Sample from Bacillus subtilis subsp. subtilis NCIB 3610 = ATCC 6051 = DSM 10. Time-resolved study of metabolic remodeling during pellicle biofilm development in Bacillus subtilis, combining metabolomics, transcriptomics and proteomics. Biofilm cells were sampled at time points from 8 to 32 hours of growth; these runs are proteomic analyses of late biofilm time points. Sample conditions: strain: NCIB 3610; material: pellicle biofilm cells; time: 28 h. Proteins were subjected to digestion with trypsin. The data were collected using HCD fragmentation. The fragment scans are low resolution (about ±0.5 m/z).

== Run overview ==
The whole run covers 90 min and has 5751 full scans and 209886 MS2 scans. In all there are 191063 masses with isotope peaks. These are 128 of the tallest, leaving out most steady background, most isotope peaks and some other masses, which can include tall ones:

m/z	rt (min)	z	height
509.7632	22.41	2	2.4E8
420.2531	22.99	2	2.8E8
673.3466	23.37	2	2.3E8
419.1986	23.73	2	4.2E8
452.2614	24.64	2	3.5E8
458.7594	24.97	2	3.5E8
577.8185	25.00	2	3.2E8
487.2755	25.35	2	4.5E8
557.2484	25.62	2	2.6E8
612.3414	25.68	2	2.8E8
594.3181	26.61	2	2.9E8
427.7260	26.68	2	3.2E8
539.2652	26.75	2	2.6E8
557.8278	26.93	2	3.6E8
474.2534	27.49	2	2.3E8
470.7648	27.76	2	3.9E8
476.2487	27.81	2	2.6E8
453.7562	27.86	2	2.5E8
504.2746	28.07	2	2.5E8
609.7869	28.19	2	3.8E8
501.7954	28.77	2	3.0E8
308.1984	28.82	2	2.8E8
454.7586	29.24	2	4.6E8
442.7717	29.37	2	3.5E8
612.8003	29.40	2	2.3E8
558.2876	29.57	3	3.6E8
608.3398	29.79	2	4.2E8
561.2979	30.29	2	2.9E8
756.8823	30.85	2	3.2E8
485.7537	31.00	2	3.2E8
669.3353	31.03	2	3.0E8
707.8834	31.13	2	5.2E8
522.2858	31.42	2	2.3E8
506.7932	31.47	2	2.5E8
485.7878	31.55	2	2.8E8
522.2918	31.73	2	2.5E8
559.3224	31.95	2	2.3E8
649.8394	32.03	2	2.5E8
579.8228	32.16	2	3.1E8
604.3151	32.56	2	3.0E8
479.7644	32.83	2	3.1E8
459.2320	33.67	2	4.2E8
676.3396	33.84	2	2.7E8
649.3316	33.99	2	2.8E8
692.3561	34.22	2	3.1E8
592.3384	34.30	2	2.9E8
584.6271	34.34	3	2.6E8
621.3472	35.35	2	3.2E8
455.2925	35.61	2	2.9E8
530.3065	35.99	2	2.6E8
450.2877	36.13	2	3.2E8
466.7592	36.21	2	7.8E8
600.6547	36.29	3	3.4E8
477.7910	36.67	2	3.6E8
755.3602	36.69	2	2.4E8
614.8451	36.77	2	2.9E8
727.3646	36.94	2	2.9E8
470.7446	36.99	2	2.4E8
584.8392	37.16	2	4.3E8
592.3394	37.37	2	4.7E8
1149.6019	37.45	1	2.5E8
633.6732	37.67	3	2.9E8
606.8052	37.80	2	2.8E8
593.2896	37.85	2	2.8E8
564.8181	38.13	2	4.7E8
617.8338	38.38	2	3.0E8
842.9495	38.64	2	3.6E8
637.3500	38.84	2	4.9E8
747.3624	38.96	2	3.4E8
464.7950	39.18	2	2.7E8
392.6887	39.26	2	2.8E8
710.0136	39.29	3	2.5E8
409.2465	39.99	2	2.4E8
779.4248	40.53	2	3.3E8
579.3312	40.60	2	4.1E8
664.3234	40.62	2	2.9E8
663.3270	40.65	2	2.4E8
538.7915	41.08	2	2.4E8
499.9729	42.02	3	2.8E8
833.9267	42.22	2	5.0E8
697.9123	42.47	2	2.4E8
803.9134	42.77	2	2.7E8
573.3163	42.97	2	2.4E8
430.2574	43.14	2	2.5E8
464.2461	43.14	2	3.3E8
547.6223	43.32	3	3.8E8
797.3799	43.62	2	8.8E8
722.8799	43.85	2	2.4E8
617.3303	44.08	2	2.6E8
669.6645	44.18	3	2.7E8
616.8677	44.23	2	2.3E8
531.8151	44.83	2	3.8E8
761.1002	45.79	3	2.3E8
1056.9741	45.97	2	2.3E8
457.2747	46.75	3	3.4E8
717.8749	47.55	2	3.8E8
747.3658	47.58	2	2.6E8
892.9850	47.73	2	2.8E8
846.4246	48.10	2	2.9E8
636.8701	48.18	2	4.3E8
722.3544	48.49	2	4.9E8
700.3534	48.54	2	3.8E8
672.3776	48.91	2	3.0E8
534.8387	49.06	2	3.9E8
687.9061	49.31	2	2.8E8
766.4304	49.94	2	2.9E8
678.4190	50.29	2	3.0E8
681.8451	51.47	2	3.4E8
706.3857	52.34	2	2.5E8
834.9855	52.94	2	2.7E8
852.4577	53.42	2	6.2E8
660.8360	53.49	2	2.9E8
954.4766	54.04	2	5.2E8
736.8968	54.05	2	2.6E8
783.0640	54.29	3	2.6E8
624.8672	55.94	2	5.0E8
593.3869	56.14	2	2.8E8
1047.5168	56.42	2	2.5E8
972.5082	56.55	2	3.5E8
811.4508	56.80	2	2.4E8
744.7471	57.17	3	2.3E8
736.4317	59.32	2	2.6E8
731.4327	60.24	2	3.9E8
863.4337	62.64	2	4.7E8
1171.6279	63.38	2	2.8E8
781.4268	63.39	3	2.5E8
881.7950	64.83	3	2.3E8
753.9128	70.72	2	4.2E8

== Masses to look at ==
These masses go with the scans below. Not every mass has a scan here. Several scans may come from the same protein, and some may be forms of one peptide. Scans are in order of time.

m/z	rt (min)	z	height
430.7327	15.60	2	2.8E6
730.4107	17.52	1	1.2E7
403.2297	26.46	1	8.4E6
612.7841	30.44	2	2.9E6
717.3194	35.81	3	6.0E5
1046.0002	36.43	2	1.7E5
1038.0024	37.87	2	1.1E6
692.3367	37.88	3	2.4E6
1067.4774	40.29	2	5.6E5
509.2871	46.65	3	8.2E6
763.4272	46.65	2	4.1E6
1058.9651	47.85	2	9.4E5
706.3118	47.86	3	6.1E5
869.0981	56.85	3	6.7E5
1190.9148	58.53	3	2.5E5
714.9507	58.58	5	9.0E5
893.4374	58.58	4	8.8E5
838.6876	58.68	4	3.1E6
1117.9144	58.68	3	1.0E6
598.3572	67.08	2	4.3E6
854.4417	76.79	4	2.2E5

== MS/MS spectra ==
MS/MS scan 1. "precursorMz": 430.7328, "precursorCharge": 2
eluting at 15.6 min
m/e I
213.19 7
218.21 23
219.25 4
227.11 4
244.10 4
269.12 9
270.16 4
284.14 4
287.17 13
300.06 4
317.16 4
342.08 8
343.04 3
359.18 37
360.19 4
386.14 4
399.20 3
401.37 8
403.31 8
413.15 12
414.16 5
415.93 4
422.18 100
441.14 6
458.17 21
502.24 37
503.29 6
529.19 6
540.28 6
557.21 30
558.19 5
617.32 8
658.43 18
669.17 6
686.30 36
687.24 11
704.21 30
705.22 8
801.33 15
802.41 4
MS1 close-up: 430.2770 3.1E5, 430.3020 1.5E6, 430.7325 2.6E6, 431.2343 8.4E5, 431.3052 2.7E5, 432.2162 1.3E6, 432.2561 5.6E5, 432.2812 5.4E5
Matched peaks: 403.31 y3; 502.24 y4; 617.32 y5; 704.21 y6; 244.10 b2; 359.18 b3; 458.17 b4; 557.21 b5; 686.30 b6; 287.17 y2-NH3; 386.14 y3-NH3; 227.11 b2-NH3; 342.08 b3-NH3; 441.14 b4-NH3; 540.28 b5-NH3; 360.19 b3 isotope; 503.29 y4 isotope; 558.19 b5 isotope; 705.22 y6 isotope
Possible identities:
1. RSDVVER - high

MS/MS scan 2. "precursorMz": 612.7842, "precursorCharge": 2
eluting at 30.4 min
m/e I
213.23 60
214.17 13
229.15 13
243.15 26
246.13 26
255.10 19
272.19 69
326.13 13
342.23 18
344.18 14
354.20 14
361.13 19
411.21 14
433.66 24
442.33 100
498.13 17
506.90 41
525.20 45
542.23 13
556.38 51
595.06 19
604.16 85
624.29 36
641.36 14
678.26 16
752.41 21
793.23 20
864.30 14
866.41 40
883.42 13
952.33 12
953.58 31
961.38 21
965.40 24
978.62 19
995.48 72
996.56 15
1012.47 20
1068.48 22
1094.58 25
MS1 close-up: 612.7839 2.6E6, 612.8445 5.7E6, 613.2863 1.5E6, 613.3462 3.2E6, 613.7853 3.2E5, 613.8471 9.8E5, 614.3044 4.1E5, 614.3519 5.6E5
Matched peaks: 246.13 y2; 678.26 y6; 793.23 y7; 965.40 y9; 229.15 y2-NH3; 243.15 b2-NH3; 961.38 b9-H2O; 344.18 y3-NH3 or b3-NH3; 361.13 b3 or y3; 864.30 b8 or y8; 604.16 precursor-H2O^2+
Possible identities:
1. QMTADSMVDVK - high

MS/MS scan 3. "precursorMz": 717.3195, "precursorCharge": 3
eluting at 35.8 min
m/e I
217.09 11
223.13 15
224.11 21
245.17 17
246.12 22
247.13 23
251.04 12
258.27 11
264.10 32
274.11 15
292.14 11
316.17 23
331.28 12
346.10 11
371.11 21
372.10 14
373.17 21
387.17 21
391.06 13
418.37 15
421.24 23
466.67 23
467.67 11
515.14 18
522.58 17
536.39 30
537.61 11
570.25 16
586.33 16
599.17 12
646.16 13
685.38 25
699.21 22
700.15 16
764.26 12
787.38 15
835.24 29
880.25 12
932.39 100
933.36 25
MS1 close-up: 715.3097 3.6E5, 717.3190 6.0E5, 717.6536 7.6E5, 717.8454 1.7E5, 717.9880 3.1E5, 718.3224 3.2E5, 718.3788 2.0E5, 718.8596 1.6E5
Matched peaks: 274.11 y2; 421.24 y3; 835.24 y7; 418.37 y7^2+; 932.39 y8; 466.67 y8^2+; 599.17 y10^2+; 787.38 y13^2+; 880.25 y14^2+; 292.14 b2; 391.06 b3; 373.17 b3-H2O; 264.10 a2; 933.36 y8 isotope
Possible identities:
1. QYVWNM[+15.9949]DHQPPSDDFVR - high

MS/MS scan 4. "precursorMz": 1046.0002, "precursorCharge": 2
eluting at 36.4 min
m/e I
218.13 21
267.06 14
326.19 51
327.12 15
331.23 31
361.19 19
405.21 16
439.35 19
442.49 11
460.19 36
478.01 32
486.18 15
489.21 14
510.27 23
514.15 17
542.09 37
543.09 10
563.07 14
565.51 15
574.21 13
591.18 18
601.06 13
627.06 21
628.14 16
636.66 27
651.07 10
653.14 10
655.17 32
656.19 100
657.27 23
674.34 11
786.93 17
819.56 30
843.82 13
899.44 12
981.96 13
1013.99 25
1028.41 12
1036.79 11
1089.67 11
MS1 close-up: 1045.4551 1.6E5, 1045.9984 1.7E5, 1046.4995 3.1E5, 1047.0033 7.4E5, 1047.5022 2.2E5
Matched peaks: 218.13 y2; 331.23 y3; 460.19 y4; 656.19 y6; 819.56 y7; 1089.67 y10; 843.82 y15^2+; 405.21 b3; 542.09 b4; 655.17 b5; 514.15 a4; 1036.79 precursor-H2O^2+; 543.09 b4 isotope; 657.27 y6 isotope
Possible identities:
1. M[+15.9949]QEHISEMQAAYPVEIAK - high

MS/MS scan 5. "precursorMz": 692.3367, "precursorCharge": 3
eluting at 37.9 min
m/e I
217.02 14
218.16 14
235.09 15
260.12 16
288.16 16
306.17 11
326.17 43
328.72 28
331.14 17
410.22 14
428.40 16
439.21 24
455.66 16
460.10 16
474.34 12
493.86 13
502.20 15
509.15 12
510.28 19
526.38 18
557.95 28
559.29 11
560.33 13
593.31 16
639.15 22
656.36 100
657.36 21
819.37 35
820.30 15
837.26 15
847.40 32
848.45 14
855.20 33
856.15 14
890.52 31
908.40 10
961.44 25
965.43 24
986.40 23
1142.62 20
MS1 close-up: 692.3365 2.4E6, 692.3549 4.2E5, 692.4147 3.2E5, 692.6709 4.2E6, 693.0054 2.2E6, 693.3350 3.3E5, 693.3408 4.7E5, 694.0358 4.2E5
Relative to scan 4, this peptide measures about 16.00 Da lighter. The peaks in common include that scan's y2, y3, y4, y6 and y7. Moved by the same mass: that scan's b5 to 639.15.
Matched peaks: 218.16 y2; 331.14 y3; 460.10 y4; 559.29 y5; 656.36 y6; 328.72 y6^2+; 819.37 y7; 410.22 y7^2+; 890.52 y8; 961.44 y9; 908.40 y16^2+; 260.12 b2; 639.15 b5; 855.20 b7; 428.40 b7^2+; 986.40 b8; 493.86 b8^2+; 557.95 b9^2+; 593.31 b10^2+; 965.43 b17^2+; 509.15 b4-NH3; 837.26 b7-H2O; 657.36 y6 isotope; 820.30 y7 isotope; 856.15 b7 isotope
Possible identities:
1. MQEHISEMQAAYPVEIAK - high

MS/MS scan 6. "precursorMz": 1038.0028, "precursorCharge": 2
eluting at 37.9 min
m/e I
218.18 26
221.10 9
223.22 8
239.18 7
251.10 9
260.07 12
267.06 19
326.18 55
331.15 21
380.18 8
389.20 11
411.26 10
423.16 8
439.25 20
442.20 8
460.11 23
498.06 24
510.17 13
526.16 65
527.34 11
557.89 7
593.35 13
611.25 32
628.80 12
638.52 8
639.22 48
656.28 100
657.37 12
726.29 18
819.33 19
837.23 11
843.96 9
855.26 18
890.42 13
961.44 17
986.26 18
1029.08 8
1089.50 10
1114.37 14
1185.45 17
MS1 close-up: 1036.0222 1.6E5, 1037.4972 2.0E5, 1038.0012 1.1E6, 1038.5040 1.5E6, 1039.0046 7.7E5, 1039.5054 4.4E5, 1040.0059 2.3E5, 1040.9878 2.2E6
Same neutral mass as scan 5, in a different charge state and at about the same time. The peaks in common include scan 5's b10^2+, y2, y3, y4, y6, y7, y8 and y9.
Matched peaks: 218.18 y2; 331.15 y3; 460.11 y4; 656.28 y6; 819.33 y7; 890.42 y8; 961.44 y9; 1089.50 y10; 843.96 y15^2+; 260.07 b2; 389.20 b3; 526.16 b4; 639.22 b5; 726.29 b6; 855.26 b7; 986.26 b8; 1114.37 b9; 557.89 b9^2+; 1185.45 b10; 593.35 b10^2+; 628.80 b11^2+; 442.20 y4-H2O; 837.23 b7-H2O; 498.06 a4; 611.25 a5 or y11^2+; 1029.08 precursor-H2O^2+; 527.34 b4 isotope; 657.37 y6 isotope
Possible identities:
1. MQEHISEMQAAYPVEIAK - high

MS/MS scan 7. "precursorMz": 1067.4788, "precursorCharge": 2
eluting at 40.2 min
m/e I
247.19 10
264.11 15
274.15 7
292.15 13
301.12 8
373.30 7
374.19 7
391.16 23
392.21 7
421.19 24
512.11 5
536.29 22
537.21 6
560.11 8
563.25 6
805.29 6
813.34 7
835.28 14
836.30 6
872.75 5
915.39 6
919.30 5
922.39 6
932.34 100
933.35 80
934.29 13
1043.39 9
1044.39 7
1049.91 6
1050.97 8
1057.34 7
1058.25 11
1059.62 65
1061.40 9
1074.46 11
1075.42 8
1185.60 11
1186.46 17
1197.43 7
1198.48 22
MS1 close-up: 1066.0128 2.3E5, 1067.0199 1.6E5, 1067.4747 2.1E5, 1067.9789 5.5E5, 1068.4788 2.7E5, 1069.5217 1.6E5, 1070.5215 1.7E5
Compared with scan 3, the neutral mass is about 15.99 Da lighter. The peaks in common include that scan's b2, b3, y3, y7 and y8.
Matched peaks: 421.19 y3; 536.29 y4; 835.28 y7; 932.34 y8; 1197.43 y10; 292.15 b2; 391.16 b3; 1074.46 b8; 915.39 y8-NH3; 1043.39 y9-NH3; 373.30 b3-H2O; 560.11 b4-NH3; 805.29 b6-NH3; 919.30 b7-H2O; 1057.34 b8-NH3; 1185.60 b9-NH3; 264.11 a2; 1058.25 precursor-H2O^2+; 392.21 b3 isotope; 537.21 y4 isotope; 836.30 y7 isotope; 1044.39 y9-NH3 isotope; 1075.42 b8 isotope
Possible identities:
1. QYVWNMDHQPPSDDFVR - high

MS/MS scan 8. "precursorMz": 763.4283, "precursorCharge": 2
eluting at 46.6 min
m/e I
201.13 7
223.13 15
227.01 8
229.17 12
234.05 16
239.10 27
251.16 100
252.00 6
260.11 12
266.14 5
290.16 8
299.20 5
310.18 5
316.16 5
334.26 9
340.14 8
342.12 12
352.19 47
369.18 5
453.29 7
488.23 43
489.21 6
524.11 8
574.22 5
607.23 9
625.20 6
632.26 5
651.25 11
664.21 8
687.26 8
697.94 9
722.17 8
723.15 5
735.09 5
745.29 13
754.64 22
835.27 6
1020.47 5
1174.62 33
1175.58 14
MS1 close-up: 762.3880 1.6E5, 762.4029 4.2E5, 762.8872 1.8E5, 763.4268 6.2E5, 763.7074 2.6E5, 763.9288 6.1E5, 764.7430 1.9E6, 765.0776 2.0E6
Matched peaks: 260.11 y2; 488.23 y4; 651.25 y5; 722.17 y6; 1174.62 y10; 251.16 b2; 352.19 b3; 697.94 y12-H2O^2+; 234.05 b2-NH3; 334.26 b3-H2O; 1020.47 b9-H2O; 223.13 a2; 754.64 precursor-H2O^2+; 489.21 y4 isotope; 1175.58 y10 isotope
Possible identities:
1. IHTPELIAYPMLK - high

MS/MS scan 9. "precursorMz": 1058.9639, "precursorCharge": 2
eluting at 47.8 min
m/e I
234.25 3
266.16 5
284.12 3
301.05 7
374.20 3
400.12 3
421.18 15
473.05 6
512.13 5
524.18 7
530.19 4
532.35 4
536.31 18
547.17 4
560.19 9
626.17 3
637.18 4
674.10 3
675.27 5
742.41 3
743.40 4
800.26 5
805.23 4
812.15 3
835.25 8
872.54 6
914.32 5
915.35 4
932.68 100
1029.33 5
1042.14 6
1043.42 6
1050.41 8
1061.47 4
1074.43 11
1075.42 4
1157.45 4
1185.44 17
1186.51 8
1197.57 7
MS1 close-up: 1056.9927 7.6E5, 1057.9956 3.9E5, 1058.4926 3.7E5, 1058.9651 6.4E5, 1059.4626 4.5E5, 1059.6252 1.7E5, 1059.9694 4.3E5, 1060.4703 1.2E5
Compared with scan 7, the neutral mass is about 17.03 Da lighter. Shared peaks include that scan's y3, y4, y7, y8 and y10. Shifted by that mass: scan 7's b3 to 374.20.
Matched peaks: 421.18 y3; 536.31 y4; 835.25 y7; 932.68 y8; 1197.57 y10; 872.54 y14^2+; 374.20 b3; 560.19 b4; 805.23 b6; 1185.44 b9; 914.32 y8-H2O; 1043.42 y9-NH3; 532.35 a4; 1157.45 a9; 1186.51 b9 isotope
Possible identities:
1. [-17.0265]-QYVWNMDHQPPSDDFVR - high

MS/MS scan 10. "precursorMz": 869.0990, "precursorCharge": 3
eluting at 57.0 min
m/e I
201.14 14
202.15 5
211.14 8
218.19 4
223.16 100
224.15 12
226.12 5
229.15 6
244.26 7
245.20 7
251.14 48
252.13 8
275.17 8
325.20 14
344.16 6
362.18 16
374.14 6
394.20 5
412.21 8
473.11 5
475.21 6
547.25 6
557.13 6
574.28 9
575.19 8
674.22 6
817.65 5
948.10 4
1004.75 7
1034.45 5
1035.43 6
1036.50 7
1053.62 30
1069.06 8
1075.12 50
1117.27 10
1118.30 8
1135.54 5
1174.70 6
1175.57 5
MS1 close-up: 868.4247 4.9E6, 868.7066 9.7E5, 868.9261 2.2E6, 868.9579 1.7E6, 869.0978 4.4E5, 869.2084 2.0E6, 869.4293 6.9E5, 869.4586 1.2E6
Matched peaks: -
Possible identities: not identified

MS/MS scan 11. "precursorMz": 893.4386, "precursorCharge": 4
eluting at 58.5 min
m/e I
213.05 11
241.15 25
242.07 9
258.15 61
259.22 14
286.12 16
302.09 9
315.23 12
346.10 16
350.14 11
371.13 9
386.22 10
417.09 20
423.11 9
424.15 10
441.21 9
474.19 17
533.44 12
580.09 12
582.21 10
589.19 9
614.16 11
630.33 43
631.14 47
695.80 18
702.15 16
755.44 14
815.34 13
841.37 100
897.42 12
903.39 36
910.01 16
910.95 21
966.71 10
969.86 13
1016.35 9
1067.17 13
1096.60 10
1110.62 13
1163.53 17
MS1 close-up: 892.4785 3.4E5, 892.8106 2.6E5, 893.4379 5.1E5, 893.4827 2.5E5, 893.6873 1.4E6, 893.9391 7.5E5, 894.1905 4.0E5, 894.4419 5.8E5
Matched peaks: 346.10 y3; 474.19 y4; 589.19 y5; 815.34 y7; 533.44 y9^2+; 630.33 y11^2+; 755.44 y13^2+; 841.37 y15^2+; 910.01 y16^2+; 966.71 y17^2+; 286.12 b2; 631.14 b5; 702.15 b6; 258.15 a2
Possible identities:
1. WVDDDAYWPGFSSLIHGDLHPPHILIDQNGR - fairly high

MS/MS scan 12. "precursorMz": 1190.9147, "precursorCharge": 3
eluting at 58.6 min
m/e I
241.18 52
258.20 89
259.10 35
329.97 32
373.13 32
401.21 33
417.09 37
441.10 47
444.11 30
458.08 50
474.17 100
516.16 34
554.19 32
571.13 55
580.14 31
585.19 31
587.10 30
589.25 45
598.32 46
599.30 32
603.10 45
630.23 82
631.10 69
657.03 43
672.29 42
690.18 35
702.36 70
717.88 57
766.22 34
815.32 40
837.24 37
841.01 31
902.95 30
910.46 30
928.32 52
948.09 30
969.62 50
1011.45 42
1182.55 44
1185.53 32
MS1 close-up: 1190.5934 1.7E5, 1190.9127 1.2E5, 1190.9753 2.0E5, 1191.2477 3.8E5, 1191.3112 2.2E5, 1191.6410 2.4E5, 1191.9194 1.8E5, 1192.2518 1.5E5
Same neutral mass as scan 11, at another charge and at about the same time. The peaks in common include scan 11's y4, y5 and y7.
Matched peaks: 474.17 y4; 589.25 y5; 702.36 y6; 815.32 y7; 928.32 y8; 902.95 y24^3+; 401.21 b3; 516.16 b4; 258.20 a2; 373.13 a3
Possible identities:
1. WVDDDAYWPGFSSLIHGDLHPPHILIDQNGR - fairly high

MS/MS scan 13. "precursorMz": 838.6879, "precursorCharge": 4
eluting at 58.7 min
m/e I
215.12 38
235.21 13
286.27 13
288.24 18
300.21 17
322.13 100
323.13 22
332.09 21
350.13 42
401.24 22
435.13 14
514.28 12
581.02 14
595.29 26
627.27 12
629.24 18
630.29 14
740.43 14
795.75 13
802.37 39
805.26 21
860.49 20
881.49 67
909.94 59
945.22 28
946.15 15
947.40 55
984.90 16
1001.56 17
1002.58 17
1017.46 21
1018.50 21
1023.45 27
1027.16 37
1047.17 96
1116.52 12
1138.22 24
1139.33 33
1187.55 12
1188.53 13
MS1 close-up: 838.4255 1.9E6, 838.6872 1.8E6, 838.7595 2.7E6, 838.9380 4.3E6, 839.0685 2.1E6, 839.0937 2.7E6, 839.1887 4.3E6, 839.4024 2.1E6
Matched peaks: 322.13 y2; 332.09 y5^2+; 581.02 y9^2+; 1001.56 y18^2+; 1138.22 y21^2+; 984.90 y27^3+; 215.12 b2; 286.27 b3; 401.24 b4; 514.28 b5; 627.27 b6; 1116.52 b11-H2O; 802.37 y6-NH3 or y14^2+
Possible identities:
1. TLADILAELHGTDQISAGQSGIEVIRPEDFR - fairly high

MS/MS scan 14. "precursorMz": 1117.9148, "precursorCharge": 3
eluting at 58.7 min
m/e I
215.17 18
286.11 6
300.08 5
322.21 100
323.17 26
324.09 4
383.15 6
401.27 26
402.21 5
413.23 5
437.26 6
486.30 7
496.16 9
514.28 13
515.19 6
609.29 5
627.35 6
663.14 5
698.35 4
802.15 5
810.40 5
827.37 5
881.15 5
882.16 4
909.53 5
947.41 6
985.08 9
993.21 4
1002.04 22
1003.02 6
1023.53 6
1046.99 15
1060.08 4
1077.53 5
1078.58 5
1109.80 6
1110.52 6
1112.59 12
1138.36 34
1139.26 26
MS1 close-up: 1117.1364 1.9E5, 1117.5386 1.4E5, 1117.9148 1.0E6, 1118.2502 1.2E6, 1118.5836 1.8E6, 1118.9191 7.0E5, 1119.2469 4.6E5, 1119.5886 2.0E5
The same neutral mass as scan 13, at another charge and at about the same time. The peaks in common include that scan's b2, b3, b4, b5, b6, y2 and y21^2+.
Matched peaks: 322.21 y2; 437.26 y3; 802.15 y14^2+; 881.15 y16^2+; 1109.80 y20^2+; 1138.36 y21^2+; 1046.99 y29^3+; 215.17 b2; 286.11 b3; 401.27 b4; 514.28 b5; 627.35 b6; 698.35 b7; 827.37 b8; 1077.53 b10; 383.15 b4-H2O; 496.16 b5-H2O; 486.30 a5; 402.21 b4 isotope; 515.19 b5 isotope
Possible identities:
1. TLADILAELHGTDQISAGQSGIEVIRPEDFR - fairly high

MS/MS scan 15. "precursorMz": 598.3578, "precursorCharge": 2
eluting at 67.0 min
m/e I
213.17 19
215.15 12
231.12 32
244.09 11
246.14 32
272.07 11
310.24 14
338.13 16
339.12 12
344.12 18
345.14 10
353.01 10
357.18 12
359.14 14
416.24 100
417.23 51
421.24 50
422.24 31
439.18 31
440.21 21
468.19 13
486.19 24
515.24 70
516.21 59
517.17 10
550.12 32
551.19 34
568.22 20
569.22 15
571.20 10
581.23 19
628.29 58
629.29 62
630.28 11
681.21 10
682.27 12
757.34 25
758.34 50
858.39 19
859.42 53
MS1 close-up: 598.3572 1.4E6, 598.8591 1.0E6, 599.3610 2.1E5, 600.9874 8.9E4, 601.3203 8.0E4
Matched peaks: 246.14 y2; 359.14 y3; 416.24 y4; 515.24 y5; 628.29 y6; 757.34 y7; 858.39 y8; 486.19 y9^2+; 338.13 b3; 439.18 b4; 568.22 b5; 681.21 b6; 421.24 b4-H2O; 551.19 b5-NH3; 310.24 a3
Possible identities:
1. [-17.0265]-QLITEIVGLAR - high

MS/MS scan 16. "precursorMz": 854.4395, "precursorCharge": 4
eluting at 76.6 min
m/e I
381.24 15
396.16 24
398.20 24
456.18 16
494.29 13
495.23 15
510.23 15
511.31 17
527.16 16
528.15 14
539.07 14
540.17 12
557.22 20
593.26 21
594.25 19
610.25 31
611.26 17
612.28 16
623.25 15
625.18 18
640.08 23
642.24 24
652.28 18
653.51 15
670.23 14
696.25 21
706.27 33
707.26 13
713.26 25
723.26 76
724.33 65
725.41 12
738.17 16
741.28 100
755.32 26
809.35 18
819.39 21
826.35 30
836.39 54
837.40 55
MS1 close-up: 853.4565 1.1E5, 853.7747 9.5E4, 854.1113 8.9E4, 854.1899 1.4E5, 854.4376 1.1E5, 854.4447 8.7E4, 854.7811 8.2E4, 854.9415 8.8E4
Matched peaks: -
Possible identities: none found

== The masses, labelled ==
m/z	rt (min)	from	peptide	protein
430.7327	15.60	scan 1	RSDVVER	ycbJ
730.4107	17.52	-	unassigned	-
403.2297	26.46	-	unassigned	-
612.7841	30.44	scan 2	QMTADSMVDVK	ycbJ
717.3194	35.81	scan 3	QYVWNM[+15.9949]DHQPPSDDFVR	ycbJ
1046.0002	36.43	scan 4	M[+15.9949]QEHISEMQAAYPVEIAK	ycbJ
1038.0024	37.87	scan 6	MQEHISEMQAAYPVEIAK	ycbJ
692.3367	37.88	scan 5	MQEHISEMQAAYPVEIAK	ycbJ
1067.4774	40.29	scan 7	QYVWNMDHQPPSDDFVR	ycbJ
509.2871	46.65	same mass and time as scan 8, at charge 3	IHTPELIAYPMLK	ycbJ
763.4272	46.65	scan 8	IHTPELIAYPMLK	ycbJ
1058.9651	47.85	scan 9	[-17.0265]-QYVWNMDHQPPSDDFVR	ycbJ
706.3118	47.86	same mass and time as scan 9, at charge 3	[-17.0265]-QYVWNMDHQPPSDDFVR	ycbJ
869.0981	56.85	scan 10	unassigned	-
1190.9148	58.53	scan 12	WVDDDAYWPGFSSLIHGDLHPPHILIDQNGR	ycbJ
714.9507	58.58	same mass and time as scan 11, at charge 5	WVDDDAYWPGFSSLIHGDLHPPHILIDQNGR	ycbJ
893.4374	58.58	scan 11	WVDDDAYWPGFSSLIHGDLHPPHILIDQNGR	ycbJ
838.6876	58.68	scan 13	TLADILAELHGTDQISAGQSGIEVIRPEDFR	ycbJ
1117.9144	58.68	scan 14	TLADILAELHGTDQISAGQSGIEVIRPEDFR	ycbJ
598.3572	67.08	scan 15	[-17.0265]-QLITEIVGLAR	ycbJ
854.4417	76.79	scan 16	unassigned	-

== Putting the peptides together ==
- Scans 1, 2, 3, 4, 5, 6, 7, 8, 9, 11, 12, 13, 14 and 15: 8 peptides of Uncharacterized protein YcbJ (ycbJ, P42242). These scans cover residues 8-18, 58-64, 88-100, 113-171, 187-217 and 266-283 of its 306 residues.